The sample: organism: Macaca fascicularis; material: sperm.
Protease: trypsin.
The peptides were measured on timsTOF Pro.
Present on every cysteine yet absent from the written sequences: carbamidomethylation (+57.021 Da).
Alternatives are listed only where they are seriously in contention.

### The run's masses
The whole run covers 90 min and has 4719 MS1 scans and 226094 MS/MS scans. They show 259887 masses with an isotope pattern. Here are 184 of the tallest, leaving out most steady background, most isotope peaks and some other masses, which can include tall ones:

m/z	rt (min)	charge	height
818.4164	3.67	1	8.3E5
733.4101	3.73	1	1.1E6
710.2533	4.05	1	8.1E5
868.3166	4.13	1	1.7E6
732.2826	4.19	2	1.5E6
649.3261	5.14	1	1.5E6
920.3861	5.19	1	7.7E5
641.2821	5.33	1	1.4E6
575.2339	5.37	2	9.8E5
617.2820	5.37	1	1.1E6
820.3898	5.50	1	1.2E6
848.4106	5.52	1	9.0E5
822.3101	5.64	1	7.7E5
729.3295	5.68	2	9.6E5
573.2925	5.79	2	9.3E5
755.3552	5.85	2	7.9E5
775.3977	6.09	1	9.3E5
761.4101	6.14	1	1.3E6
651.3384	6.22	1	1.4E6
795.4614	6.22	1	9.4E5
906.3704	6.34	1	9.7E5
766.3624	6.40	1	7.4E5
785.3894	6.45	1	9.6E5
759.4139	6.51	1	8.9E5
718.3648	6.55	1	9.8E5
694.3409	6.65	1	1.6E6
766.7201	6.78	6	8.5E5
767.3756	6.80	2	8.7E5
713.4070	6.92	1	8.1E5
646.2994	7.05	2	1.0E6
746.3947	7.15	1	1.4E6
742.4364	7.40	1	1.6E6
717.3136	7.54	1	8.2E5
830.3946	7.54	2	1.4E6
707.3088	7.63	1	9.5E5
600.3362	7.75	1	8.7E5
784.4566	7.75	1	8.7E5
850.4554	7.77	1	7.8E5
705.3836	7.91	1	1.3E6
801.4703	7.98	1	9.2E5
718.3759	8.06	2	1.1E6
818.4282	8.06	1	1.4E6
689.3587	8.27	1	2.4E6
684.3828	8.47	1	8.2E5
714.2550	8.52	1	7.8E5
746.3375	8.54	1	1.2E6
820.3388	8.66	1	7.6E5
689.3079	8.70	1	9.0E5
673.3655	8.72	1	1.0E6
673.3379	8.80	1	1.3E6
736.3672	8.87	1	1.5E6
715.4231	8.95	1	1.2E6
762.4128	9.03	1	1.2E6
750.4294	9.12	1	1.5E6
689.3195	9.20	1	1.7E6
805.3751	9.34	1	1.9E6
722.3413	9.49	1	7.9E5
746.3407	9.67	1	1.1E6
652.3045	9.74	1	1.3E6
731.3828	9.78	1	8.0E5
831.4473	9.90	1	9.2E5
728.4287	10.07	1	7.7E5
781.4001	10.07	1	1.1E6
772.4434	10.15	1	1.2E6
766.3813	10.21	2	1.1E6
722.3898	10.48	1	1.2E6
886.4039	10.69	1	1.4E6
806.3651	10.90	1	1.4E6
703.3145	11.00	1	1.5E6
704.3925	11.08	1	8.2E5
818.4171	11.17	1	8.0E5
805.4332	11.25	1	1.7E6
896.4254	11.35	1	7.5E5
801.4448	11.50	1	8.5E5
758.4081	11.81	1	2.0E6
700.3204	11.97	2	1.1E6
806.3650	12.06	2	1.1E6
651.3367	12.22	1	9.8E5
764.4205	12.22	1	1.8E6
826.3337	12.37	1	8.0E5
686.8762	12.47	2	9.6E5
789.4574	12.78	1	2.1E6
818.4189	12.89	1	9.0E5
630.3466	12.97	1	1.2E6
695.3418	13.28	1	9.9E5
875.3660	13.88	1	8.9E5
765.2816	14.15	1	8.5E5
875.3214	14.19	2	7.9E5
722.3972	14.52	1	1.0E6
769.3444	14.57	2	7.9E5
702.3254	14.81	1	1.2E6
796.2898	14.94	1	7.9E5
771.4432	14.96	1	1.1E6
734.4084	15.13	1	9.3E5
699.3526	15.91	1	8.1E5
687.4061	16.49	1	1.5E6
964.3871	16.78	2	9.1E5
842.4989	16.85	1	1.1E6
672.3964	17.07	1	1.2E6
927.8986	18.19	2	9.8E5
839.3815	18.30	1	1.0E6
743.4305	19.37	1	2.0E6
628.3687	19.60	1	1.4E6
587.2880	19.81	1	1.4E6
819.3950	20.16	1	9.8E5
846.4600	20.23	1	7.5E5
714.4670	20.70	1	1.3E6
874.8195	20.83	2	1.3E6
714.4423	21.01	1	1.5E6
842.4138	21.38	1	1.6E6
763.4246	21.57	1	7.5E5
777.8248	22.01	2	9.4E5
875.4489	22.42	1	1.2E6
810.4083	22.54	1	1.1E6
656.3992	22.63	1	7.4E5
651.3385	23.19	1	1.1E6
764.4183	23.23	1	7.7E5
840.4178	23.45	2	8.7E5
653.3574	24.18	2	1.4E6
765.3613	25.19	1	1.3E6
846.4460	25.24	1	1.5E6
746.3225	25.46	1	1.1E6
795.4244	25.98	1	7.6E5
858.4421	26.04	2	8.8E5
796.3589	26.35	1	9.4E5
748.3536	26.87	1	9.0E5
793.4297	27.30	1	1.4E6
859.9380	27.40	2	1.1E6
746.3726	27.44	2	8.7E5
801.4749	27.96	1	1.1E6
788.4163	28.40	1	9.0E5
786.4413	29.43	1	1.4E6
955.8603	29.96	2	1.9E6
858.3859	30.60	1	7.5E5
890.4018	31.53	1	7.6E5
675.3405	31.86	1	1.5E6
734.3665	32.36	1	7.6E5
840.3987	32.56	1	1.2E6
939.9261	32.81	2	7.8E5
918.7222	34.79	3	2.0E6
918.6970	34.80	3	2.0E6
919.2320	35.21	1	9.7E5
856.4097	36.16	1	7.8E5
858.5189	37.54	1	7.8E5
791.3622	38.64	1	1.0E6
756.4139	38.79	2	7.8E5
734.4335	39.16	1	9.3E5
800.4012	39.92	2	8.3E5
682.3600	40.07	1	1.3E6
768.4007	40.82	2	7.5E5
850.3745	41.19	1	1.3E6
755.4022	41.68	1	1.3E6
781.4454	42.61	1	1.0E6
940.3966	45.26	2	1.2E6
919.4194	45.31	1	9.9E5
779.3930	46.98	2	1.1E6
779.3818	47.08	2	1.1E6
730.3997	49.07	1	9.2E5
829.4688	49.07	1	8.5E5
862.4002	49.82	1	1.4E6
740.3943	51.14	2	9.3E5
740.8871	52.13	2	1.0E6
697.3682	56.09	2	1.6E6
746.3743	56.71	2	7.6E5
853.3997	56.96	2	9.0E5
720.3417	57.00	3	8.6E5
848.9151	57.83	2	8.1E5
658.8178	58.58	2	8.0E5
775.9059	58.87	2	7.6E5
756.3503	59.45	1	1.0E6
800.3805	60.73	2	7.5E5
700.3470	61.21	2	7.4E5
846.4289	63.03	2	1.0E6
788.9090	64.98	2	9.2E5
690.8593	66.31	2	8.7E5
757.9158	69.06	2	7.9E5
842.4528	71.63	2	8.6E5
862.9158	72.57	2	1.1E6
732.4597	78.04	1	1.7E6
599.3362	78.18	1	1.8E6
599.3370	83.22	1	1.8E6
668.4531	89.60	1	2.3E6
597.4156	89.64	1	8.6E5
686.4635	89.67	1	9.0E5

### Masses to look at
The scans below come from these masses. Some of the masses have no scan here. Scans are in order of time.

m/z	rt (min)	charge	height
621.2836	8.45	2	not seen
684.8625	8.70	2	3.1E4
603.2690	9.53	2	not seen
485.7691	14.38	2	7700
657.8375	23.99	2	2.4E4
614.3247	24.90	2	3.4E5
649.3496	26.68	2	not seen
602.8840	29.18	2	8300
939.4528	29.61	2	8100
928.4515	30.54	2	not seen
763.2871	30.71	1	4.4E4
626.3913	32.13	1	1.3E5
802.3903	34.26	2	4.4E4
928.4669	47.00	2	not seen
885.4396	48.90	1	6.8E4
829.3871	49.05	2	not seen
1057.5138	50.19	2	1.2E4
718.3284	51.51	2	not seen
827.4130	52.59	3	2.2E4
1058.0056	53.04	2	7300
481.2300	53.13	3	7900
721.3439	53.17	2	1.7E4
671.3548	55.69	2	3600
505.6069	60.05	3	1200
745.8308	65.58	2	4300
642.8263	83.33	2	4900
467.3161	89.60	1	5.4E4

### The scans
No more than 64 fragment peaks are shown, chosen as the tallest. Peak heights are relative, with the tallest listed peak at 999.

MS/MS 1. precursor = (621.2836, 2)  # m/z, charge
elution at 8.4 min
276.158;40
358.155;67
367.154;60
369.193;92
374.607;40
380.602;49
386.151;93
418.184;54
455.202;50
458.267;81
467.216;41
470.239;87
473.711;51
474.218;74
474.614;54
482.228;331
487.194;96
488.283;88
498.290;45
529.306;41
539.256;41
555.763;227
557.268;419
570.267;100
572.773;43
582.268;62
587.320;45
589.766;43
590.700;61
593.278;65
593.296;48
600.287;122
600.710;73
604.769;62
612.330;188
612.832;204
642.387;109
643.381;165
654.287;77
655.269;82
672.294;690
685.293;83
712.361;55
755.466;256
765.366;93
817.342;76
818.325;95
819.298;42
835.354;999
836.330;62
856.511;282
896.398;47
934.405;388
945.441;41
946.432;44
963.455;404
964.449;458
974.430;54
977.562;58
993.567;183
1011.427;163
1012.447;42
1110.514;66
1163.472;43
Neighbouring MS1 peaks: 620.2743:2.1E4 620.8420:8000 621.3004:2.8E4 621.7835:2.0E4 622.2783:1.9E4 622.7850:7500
Candidate: MFKYDSTHGR, probability 99%
Fragment annotation: y3 = 369.193, y7²⁺ = 418.184, y4 = 470.239, y8-NH3²⁺ = 473.711, y8²⁺ = 482.228, y5-H2O = 539.256, y9²⁺ = 555.763, y5 = 557.268, b4 = 570.267, y6-H2O = 654.287, y6-NH3 = 655.269, y6 = 672.294, b5 = 685.293, y7-H2O = 817.342, y7-NH3 = 818.325, y7 = 835.354, y8-H2O = 945.441, y8-NH3 = 946.432, y8 = 963.455, y9 = 1110.514

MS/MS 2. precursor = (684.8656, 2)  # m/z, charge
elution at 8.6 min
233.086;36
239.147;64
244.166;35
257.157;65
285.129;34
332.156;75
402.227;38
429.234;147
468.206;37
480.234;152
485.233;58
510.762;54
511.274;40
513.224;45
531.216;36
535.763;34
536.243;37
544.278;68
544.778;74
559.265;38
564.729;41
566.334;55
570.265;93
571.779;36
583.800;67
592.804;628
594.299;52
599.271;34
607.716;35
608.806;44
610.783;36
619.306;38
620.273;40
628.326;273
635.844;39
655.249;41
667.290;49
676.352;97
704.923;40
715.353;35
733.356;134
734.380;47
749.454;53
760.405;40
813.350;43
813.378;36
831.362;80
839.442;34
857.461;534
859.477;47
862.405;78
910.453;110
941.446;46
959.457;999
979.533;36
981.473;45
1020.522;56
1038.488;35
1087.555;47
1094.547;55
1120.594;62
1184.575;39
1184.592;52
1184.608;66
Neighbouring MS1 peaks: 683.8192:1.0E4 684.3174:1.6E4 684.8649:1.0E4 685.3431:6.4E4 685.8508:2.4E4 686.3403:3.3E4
Candidate: LAPKPELTEDQK, probability 99%
Fragment annotation: y2-H2O = 257.157, y8²⁺ = 480.234, y9-NH3²⁺ = 535.763, y9²⁺ = 544.278, y9²⁺ iso1 = 544.778, y10-H2O²⁺ = 583.800, y10²⁺ = 592.804, y5 = 620.273, y11²⁺ = 628.326, precursor-NH3²⁺ = 676.352, y6-H2O = 715.353, y6 = 733.356, b7 = 749.454, y7 = 862.405, y8-H2O = 941.446, y8 = 959.457, b9 = 979.533, y9 = 1087.555, b10 = 1094.547, y10 = 1184.608

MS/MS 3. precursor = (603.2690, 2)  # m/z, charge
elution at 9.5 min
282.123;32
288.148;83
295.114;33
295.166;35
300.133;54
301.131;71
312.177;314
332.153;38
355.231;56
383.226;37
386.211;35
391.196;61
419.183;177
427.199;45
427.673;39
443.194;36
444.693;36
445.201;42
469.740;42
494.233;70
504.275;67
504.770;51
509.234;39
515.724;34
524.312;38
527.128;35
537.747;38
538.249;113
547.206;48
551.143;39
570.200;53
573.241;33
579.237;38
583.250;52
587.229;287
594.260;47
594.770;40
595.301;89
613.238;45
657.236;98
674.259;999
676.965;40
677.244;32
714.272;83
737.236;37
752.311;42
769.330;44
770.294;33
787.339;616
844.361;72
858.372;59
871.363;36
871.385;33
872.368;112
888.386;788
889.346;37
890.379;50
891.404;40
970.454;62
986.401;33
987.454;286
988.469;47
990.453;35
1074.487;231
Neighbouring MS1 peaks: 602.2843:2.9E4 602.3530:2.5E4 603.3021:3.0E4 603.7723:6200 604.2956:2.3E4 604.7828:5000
Candidate: MSVTLSCDHR, probability 99%
Fragment annotation: b3-H2O = 300.133, y2 = 312.177, y3 = 427.199, y7²⁺ = 444.693, y8²⁺ = 494.233, y9²⁺ = 537.747, y4-NH3 = 570.200, y4 = 587.229, precursor-H2O²⁺ = 594.260, y5-NH3 = 657.236, y5 = 674.259, y6-H2O = 769.330, y6 = 787.339, y7-NH3 = 871.363, y7 = 888.386, y8 = 987.454, y9 = 1074.487

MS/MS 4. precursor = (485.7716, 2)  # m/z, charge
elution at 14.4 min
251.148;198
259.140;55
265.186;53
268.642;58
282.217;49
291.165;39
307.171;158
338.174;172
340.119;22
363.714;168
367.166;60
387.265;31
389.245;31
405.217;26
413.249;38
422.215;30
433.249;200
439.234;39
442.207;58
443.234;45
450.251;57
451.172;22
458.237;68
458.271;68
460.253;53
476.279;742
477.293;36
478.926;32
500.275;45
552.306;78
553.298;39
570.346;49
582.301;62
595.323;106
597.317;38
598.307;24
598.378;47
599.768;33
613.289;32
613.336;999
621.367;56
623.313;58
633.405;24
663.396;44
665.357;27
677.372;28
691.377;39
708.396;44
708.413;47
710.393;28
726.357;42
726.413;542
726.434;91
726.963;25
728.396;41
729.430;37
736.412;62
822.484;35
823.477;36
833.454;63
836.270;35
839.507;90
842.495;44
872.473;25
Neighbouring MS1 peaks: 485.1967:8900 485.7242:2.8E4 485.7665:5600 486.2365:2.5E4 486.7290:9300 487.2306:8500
Candidate: MILHSITR, probability 99%
Fragment annotation: int LH = 251.148, y2-NH3 = 259.140, y5²⁺ = 307.171, y6²⁺ = 363.714, y3 = 389.245, y4-H2O = 458.271, y4 = 476.279, b5 = 582.301, y5-H2O = 595.323, y5 = 613.336, b6-H2O = 677.372, y6-H2O = 708.413, y6 = 726.413, y7-NH3 = 822.484, y7 = 839.507

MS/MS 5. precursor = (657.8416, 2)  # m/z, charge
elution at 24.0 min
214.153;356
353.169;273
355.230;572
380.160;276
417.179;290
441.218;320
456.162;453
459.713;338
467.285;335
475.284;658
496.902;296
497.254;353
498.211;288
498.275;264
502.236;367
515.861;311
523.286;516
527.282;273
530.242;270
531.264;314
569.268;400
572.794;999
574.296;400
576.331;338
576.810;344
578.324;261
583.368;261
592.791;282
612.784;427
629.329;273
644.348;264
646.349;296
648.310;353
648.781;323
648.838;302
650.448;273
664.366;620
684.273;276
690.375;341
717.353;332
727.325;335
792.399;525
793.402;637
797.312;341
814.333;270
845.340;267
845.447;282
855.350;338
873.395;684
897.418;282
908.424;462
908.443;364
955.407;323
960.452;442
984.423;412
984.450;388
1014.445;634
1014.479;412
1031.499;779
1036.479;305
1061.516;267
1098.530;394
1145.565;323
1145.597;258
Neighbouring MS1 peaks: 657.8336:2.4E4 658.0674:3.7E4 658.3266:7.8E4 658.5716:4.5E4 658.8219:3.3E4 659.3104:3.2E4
Candidate: GILAAD(-18.01)ESTGSIAK, probability 85% / none of these, probability 15%
Fragment annotation: b4 = 355.230, y5 = 475.284, b6 = 523.286, y12²⁺ = 572.794, y6 = 576.331, y13²⁺ = 629.329, precursor-H2O²⁺ = 648.838, y8 = 792.399, b10 = 897.418, y10 = 960.452, b11 = 984.450, y11-NH3 = 1014.479, y11 = 1031.499

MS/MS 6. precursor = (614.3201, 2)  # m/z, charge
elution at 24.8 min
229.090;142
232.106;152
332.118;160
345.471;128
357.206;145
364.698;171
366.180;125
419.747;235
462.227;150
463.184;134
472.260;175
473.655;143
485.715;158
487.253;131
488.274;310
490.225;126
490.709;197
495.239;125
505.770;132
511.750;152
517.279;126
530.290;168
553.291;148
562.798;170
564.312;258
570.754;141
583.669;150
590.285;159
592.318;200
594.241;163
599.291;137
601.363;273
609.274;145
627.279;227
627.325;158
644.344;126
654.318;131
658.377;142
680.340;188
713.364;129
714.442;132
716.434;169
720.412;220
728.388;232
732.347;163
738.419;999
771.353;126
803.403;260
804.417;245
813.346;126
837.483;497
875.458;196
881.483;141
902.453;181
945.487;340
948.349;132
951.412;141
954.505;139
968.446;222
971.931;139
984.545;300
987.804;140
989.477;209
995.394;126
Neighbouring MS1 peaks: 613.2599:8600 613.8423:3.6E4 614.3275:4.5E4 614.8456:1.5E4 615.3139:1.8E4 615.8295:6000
Candidate: NEFVHINNLK, probability 99%
Fragment annotation: y3-NH3 = 357.206, a4 = 462.227, y4 = 488.274, b4 = 490.225, y5 = 601.363, b5-H2O = 609.274, b5 = 627.279, y6 = 738.419, y7 = 837.483, b8-NH3 = 951.412, b8 = 968.446, y8 = 984.545

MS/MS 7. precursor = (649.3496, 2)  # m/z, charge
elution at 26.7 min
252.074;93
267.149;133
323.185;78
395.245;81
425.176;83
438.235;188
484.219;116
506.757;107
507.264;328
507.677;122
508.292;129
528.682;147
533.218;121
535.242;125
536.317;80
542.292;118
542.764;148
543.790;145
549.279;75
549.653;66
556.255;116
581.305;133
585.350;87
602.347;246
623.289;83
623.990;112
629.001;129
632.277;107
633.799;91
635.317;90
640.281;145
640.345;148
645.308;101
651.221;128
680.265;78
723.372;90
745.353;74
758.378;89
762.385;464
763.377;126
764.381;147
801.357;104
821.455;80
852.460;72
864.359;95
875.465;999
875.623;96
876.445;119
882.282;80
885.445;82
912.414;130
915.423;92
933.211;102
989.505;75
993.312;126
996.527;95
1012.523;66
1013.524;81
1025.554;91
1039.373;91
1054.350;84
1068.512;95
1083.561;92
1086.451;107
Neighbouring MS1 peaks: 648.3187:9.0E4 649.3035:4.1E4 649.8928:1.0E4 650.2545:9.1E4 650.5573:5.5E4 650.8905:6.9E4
Candidate: TLAHICGGTLVR, probability 80% / none of these, probability 20%
Fragment annotation: y8²⁺ = 438.235, y9²⁺ = 506.757, b5 = 536.317, y10²⁺ = 542.292, y6 = 602.347, precursor-H2O²⁺ = 640.345, y7-NH3 = 745.353, y7 = 762.385, y8 = 875.465, y9 = 1012.523, y9 iso1 = 1013.524, y10 = 1083.561

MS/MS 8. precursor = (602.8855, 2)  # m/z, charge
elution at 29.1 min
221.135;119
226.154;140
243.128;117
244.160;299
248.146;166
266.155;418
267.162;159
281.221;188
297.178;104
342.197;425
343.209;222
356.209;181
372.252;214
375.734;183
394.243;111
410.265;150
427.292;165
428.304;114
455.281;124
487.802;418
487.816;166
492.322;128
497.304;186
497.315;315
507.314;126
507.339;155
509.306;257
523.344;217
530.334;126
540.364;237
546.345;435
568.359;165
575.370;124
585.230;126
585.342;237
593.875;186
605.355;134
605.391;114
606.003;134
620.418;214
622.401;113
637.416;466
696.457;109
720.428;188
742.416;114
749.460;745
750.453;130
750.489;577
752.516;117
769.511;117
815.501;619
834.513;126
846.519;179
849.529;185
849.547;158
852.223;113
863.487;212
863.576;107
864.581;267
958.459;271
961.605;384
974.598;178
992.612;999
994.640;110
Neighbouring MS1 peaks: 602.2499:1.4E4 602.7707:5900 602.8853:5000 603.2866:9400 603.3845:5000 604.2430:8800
Candidate: LVELLKHKPK, probability 99%
Fragment annotation: y2-H2O = 226.154, y2 = 244.160, b3 = 342.197, y3 = 372.252, b4 = 455.281, y8-H2O²⁺ = 487.802, int LLKH = 492.322, y4 = 509.306, y9²⁺ = 546.345, b5 = 568.359, precursor-H2O²⁺ = 593.875, y5 = 637.416, b6 = 696.457, y6 = 750.489, b7-H2O = 815.501, y7 = 863.576, b8 = 961.605, y8-H2O = 974.598, y8 = 992.612

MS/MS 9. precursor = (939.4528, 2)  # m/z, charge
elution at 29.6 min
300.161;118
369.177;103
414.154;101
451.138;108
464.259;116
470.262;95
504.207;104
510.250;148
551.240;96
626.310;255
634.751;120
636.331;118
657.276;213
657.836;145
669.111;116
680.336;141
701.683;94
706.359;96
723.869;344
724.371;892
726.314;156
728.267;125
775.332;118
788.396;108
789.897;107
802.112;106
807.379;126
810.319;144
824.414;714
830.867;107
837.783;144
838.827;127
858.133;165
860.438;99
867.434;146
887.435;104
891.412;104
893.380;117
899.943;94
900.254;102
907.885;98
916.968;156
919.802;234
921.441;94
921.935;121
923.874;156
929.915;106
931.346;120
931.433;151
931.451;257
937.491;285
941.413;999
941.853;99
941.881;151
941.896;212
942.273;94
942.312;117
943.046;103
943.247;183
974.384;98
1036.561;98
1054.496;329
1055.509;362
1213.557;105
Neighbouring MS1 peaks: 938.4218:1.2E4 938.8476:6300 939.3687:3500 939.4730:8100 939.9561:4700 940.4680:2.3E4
Candidate: GSTGEPQGQVLPTGAWHR, probability 90%
Fragment annotation: b5-H2O = 414.154, y5 = 626.310, b7 = 657.276, y13²⁺ = 723.869, y14²⁺ = 788.396, y7-NH3 = 807.379, y7 = 824.414, y16²⁺ = 867.434, y8 = 937.491, b10 = 941.413, y9 = 1036.561, b11 = 1054.496, b11 iso1 = 1055.509

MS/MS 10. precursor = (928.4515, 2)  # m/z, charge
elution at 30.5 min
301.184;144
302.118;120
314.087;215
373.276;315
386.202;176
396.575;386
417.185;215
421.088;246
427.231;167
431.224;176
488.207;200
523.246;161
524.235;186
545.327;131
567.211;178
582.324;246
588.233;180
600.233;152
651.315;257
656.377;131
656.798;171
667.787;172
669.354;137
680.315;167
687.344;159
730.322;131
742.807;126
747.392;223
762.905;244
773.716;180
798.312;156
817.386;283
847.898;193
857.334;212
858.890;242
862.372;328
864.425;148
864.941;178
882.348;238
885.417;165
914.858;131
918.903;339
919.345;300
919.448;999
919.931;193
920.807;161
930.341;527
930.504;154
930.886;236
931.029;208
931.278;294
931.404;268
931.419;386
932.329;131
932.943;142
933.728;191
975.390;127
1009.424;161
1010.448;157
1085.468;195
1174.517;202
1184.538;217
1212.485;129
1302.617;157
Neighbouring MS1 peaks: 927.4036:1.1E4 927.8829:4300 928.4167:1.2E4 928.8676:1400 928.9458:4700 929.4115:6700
Candidate: ESDNQRPQEVQGDLLK, probability 40% / none of these, probability 60%
Fragment annotation: y3 = 373.276, y5 = 545.327, b6 = 730.322, y13²⁺ = 762.905, precursor-H2O²⁺ = 919.448, precursor-NH3²⁺ = 919.931

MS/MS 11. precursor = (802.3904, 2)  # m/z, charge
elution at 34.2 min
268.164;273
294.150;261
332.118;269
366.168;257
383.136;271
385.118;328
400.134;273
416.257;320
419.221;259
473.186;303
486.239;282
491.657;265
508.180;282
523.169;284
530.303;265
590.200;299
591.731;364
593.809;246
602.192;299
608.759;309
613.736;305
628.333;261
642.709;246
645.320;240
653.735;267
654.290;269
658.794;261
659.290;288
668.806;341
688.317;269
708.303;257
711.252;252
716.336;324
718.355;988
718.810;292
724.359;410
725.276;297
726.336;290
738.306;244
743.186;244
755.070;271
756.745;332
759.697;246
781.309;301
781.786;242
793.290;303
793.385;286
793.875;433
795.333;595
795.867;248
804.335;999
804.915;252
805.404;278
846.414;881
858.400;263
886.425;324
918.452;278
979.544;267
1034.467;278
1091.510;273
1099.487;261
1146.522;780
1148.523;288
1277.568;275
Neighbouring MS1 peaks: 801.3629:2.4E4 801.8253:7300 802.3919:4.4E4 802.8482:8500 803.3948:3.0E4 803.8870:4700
Candidate: GVLTSGGDAQGMNAAVR, probability 65% / none of these, probability 35%
Fragment annotation: y4 = 416.257, y5 = 530.303, y13-NH3²⁺ = 608.759, y14-H2O²⁺ = 658.794, y14-NH3²⁺ = 659.290, y7 = 718.355, y15²⁺ = 724.359, precursor-H2O²⁺ = 793.385, precursor-NH3²⁺ = 793.875, y8 = 846.414, b10 = 886.425, y12 = 1146.522

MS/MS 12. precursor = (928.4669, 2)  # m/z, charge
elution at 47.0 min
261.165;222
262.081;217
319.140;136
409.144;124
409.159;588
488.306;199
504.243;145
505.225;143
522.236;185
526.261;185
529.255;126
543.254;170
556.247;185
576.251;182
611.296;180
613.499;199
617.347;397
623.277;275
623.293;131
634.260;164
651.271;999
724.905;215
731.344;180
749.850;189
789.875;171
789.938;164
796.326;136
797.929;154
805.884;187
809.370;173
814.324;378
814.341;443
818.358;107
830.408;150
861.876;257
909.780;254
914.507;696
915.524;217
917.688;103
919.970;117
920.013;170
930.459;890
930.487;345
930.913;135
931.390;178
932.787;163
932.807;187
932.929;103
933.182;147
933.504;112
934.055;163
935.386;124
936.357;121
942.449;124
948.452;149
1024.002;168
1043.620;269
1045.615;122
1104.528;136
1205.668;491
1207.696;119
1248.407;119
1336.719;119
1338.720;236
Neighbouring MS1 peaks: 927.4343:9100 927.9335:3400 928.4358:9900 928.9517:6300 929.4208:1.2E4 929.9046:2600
Candidate: TCFLEYKPTVEEIVK, probability 99%
Fragment annotation: b2 = 262.081, b3 = 409.159, y4 = 488.306, b4 = 522.236, b10-H2O²⁺ = 611.296, y5 = 617.347, b5 = 651.271, b6-H2O = 796.326, y13²⁺ = 797.929, b13²⁺ = 805.884, b6 = 814.341, y8 = 914.507, precursor-NH3²⁺ = 919.970, b7 = 942.449, y10 = 1205.668

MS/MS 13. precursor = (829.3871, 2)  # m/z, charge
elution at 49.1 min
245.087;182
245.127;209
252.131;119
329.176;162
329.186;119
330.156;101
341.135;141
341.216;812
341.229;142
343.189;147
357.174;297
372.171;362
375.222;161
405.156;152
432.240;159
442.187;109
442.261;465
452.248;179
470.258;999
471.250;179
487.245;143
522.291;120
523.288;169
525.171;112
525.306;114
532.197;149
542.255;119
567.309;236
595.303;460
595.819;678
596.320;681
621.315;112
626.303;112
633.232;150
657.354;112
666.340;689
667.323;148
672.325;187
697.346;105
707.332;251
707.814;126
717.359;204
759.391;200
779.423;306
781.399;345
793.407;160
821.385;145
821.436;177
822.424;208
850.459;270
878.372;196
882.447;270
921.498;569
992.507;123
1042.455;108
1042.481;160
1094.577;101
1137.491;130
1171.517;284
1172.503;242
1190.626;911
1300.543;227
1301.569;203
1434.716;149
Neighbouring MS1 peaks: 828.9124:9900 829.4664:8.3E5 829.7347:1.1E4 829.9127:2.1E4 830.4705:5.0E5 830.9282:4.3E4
Candidate: MLLEECTSTAFLDK, probability 90%
Fragment annotation: b2 = 245.127, y3 = 375.222, b4 = 487.245, y4 = 522.291, y12²⁺ = 707.332, y7 = 781.399, y8 = 882.447, y9 = 1042.481, y10 = 1171.517, y11 = 1300.543

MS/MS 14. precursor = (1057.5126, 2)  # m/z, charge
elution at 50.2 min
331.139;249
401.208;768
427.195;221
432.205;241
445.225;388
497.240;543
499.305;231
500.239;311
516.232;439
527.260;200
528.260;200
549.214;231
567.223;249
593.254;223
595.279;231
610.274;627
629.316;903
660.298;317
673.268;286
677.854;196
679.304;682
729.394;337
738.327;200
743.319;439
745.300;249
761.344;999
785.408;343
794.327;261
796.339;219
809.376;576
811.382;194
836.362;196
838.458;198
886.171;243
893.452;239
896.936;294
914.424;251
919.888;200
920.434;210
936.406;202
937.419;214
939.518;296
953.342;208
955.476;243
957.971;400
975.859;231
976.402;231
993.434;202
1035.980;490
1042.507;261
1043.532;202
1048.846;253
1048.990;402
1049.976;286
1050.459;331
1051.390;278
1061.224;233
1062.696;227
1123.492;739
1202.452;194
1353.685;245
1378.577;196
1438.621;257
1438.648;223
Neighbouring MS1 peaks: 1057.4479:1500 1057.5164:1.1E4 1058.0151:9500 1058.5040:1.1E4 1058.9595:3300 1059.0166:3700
Candidate: AQMITDTPITQEGVLDPER, probability 99%
Fragment annotation: b3 = 331.139, y3 = 401.208, b4-NH3 = 427.195, y4 = 516.232, b5-H2O = 527.260, y5 = 629.316, b6 = 660.298, b7-H2O = 743.319, b7 = 761.344, y7 = 785.408, y17²⁺ = 957.971, y9 = 1042.507, precursor-NH3²⁺ = 1048.990, y12 = 1353.685

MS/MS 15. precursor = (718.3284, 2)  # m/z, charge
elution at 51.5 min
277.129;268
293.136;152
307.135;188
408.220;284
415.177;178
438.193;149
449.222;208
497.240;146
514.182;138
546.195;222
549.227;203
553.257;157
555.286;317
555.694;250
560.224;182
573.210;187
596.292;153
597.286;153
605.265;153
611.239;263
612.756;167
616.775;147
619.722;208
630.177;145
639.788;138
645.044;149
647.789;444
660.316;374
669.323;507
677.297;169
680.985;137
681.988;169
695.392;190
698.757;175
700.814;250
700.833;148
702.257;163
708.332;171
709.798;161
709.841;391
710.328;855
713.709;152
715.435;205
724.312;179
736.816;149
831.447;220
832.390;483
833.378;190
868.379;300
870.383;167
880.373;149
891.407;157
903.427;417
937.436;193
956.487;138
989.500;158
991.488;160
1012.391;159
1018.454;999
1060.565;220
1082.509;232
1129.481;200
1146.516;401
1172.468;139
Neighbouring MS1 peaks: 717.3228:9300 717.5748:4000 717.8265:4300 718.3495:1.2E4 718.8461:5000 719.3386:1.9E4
Candidate: AAFQDAYNFFNK, probability 99%
Fragment annotation: y3 = 408.220, y4 = 555.286, y5 = 669.323, y6 = 832.390, y7 = 903.427, y8 = 1018.454, y9-NH3 = 1129.481, y9 = 1146.516

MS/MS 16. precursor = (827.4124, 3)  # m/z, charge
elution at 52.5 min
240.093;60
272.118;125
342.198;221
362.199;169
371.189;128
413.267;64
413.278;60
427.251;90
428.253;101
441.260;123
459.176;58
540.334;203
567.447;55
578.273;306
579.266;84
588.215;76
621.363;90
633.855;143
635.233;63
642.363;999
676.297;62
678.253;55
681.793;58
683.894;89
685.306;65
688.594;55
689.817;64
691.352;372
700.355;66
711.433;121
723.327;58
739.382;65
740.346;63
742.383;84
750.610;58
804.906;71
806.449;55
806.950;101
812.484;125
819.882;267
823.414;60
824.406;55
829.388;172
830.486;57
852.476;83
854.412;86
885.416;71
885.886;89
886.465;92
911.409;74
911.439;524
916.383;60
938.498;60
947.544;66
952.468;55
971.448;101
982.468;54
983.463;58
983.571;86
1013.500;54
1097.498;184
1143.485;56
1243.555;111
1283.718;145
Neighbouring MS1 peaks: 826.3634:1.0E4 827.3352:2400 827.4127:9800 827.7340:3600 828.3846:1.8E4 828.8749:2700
Candidate: IIDVVK(+43.01)TGIEQGSDAGYLSESQK, probability 90%
Fragment annotation: b3 = 342.198, y3 = 362.199, int IEQ = 371.189, int IDVV = 427.251, b4 = 441.260, b5 = 540.334, y5 = 578.273, y13-H2O²⁺ = 676.297, y13²⁺ = 685.306, y6 = 691.352, b6 = 711.433, b16-H2O²⁺ = 804.906, b7 = 812.484, b8-NH3 = 852.476, y7 = 854.412, y17²⁺ = 885.416, y8 = 911.439, y9 = 982.468, y10 = 1097.498

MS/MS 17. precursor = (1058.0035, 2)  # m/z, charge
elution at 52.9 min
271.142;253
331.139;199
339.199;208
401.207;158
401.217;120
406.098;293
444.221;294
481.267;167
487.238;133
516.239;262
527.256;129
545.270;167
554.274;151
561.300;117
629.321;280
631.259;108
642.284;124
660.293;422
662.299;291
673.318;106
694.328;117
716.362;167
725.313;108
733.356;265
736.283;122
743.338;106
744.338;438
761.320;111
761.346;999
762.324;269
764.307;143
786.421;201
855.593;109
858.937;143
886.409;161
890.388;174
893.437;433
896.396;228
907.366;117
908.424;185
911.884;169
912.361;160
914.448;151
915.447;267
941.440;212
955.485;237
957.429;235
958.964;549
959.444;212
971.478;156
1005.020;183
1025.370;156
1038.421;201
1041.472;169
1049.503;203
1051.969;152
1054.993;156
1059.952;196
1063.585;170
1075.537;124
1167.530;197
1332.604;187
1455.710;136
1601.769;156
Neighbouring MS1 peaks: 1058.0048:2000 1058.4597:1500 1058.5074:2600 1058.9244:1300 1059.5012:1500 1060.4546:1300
Relative to scan 14, this peptide measures about 0.98 Da heavier. The peaks in common include scan 14's b3, b6, b7, y3, y4 and y5.
Candidate: AQMITDTPITQ(+0.98)EGVLDPER, probability 95%
Fragment annotation: b3 = 331.139, y3 = 401.217, b4 = 444.221, y4 = 516.239, b5-H2O = 527.256, b5 = 545.270, y5 = 629.321, b6-H2O = 642.284, b6 = 660.293, b7-H2O = 743.338, b7 = 761.346, y8 = 914.448, b9 = 971.478, precursor-NH3²⁺ = 1049.503, y13 = 1455.710

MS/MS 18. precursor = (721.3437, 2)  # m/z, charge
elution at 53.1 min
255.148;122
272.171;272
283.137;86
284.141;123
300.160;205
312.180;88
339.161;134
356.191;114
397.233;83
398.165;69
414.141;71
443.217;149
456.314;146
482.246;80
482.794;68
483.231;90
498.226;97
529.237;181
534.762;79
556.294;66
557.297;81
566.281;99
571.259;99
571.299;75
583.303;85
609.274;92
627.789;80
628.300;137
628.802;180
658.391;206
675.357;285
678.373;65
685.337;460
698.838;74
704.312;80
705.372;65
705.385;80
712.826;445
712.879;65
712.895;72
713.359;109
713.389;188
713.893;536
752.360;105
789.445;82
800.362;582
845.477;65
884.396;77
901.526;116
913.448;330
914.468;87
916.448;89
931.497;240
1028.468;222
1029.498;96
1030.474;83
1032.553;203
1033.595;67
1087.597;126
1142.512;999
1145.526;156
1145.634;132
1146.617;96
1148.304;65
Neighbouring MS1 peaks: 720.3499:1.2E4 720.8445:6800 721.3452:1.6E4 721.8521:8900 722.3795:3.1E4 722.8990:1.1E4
Candidate: WLNDLDELMHR, probability 99%
Fragment annotation: a2 = 272.171, y2 = 312.180, y3 = 443.217, b4 = 529.237, y4 = 556.294, y10²⁺ = 628.300, y10²⁺ iso1 = 628.802, y5 = 685.337, precursor-NH3²⁺ = 712.826, y6 = 800.362, y7 = 913.448, y8 = 1028.468, y9 = 1142.512

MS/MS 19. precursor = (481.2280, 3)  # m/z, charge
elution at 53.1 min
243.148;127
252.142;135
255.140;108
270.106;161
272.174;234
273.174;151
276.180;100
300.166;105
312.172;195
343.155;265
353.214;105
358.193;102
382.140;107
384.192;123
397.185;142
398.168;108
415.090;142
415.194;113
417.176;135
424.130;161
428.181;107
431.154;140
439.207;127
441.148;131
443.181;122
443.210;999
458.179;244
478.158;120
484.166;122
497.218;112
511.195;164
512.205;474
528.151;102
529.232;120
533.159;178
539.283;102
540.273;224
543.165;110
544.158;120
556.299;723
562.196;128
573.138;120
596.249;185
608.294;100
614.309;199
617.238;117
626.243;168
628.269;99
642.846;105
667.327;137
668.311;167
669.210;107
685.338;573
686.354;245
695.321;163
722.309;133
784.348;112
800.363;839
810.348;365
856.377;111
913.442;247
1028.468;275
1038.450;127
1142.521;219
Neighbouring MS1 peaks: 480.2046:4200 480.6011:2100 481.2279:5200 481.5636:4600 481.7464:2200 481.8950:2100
Same neutral mass as scan 18, at another charge and at about the same time. The peaks in common include scan 18's y2, y3, y4, y5, y6, y7, y8 and y9.
Candidate: WLNDLDELMHR, probability 99%
Fragment annotation: a2 = 272.174, b2 = 300.166, y2 = 312.172, int LND = 343.155, b3-NH3 = 397.185, y3 = 443.210, int NDLD = 458.179, b4-NH3 = 512.205, b4 = 529.232, y4 = 556.299, y5-H2O = 667.327, y5-NH3 = 668.311, y5 = 685.338, y6 = 800.363, y7 = 913.442, y8 = 1028.468, y9 = 1142.521

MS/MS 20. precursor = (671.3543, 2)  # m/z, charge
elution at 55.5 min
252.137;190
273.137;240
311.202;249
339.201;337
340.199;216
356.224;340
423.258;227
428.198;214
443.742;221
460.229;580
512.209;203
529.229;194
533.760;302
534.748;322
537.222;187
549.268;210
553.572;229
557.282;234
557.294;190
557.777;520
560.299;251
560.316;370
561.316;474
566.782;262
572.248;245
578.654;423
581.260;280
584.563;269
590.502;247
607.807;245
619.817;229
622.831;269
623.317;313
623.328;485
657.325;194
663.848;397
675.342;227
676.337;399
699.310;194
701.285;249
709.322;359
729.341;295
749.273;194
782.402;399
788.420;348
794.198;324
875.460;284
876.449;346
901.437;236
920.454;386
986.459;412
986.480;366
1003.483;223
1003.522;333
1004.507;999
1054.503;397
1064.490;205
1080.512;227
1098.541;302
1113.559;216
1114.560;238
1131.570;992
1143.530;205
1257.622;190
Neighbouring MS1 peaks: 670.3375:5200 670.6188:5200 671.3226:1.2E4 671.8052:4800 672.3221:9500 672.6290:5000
Candidate: PLQQSLDHYLK, probability 99%
Fragment annotation: a3 = 311.202, b3 = 339.201, y3 = 423.258, b8²⁺ = 460.229, y9-H2O²⁺ = 557.282, y9-NH3²⁺ = 557.777, y4 = 560.316, y10²⁺ = 622.831, y5-H2O = 657.325, y5 = 675.342, b7 = 782.402, y6 = 788.420, y7 = 875.460, b8-H2O = 901.437, y8-NH3 = 986.480, y8 = 1003.522, y9-H2O = 1113.559, y9-NH3 = 1114.560, y9 = 1131.570

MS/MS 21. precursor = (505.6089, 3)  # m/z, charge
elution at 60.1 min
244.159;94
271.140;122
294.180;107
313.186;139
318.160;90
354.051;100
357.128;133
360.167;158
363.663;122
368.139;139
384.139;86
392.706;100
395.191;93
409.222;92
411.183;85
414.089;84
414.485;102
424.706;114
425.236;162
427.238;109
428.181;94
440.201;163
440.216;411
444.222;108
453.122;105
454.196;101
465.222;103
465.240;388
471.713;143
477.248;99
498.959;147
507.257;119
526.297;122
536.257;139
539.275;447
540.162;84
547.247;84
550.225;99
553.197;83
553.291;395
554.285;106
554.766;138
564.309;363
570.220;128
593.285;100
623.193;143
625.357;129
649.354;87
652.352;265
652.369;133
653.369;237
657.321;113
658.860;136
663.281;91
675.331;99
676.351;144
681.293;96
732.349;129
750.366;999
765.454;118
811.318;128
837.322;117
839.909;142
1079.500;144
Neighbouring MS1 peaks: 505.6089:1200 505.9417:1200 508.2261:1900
Candidate: VPVENILGEVGGGFK, probability 99%
Fragment annotation: int VGGG = 271.140, y2 = 294.180, b4 = 425.236, y5 = 465.240, b5 = 539.275, int PVENI = 553.291, y6 = 564.309, b6 = 652.369, y7-H2O = 675.331, y8-H2O = 732.349, y8 = 750.366, b7 = 765.454

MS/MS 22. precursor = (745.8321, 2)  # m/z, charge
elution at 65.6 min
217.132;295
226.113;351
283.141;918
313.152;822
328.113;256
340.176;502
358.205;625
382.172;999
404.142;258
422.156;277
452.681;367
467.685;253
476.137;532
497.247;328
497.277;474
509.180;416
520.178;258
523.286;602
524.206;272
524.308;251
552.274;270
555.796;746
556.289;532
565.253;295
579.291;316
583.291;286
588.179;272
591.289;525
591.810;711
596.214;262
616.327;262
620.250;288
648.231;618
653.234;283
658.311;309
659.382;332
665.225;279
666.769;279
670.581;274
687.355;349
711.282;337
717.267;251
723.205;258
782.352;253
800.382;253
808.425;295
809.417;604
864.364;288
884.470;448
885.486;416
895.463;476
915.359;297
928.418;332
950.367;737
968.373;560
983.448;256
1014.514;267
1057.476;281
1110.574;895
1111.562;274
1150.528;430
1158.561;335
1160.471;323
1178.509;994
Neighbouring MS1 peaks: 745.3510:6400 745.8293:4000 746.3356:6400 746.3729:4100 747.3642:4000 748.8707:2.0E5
Candidate: SYEESSPSTPIFF, probability 80% / none of these, probability 20%
Fragment annotation: y2 = 313.152, b4 = 509.180, y4 = 523.286, b5 = 596.214, b6-H2O = 665.225, y7 = 808.425, b9-H2O = 950.367, b9 = 968.373, b11 = 1178.509

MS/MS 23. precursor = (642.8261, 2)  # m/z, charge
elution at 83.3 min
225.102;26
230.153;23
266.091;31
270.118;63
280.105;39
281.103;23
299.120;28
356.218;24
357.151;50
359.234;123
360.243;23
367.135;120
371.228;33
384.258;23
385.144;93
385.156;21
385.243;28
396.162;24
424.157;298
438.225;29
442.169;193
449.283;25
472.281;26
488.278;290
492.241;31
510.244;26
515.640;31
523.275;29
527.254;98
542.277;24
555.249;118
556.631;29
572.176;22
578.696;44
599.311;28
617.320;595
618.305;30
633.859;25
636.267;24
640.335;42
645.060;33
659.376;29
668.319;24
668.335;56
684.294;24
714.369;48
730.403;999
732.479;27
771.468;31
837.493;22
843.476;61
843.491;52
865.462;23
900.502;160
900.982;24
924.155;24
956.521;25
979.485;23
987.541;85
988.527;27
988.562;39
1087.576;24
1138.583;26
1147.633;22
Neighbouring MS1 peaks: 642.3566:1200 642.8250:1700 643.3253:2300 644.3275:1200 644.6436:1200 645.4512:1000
Candidate: (-18.01)-EWSGLLEELAR, probability 70% / none of these, probability 30%
Fragment annotation: a2 = 270.118, b2-H2O = 280.105, int LLE = 356.218, a3 = 357.151, y3 = 359.234, b3-H2O = 367.135, int SGLL = 371.228, b3 = 385.144, b4-H2O = 424.157, b4 = 442.169, y4 = 488.278, a5 = 527.254, b5 = 555.249, y5-H2O = 599.311, y5 = 617.320, b6 = 668.335, y6 = 730.403, y7 = 843.491, y8 = 900.502, y9 = 987.541

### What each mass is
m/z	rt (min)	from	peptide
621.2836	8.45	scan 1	MFKYDSTHGR
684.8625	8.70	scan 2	LAPKPELTEDQK
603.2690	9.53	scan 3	MSVTLSCDHR
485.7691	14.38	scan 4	MILHSITR
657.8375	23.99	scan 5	GILAAD(-18.01)ESTGSIAK
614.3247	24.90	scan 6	NEFVHINNLK
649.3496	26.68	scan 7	TLAHICGGTLVR (uncertain)
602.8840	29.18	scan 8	LVELLKHKPK
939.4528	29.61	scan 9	GSTGEPQGQVLPTGAWHR
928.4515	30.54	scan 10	ESDNQRPQEVQGDLLK (only a guess)
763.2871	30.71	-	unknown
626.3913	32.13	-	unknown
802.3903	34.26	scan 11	GVLTSGGDAQGMNAAVR (uncertain)
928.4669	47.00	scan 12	TCFLEYKPTVEEIVK
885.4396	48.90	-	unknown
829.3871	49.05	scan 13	MLLEECTSTAFLDK
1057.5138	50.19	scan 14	AQMITDTPITQEGVLDPER
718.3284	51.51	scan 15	AAFQDAYNFFNK
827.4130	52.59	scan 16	IIDVVK(+43.01)TGIEQGSDAGYLSESQK
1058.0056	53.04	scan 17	AQMITDTPITQ(+0.98)EGVLDPER
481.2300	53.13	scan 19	WLNDLDELMHR
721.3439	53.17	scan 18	WLNDLDELMHR
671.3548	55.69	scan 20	PLQQSLDHYLK
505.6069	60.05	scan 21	VPVENILGEVGGGFK
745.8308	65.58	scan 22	SYEESSPSTPIFF (uncertain)
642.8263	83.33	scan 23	(-18.01)-EWSGLLEELAR (uncertain)
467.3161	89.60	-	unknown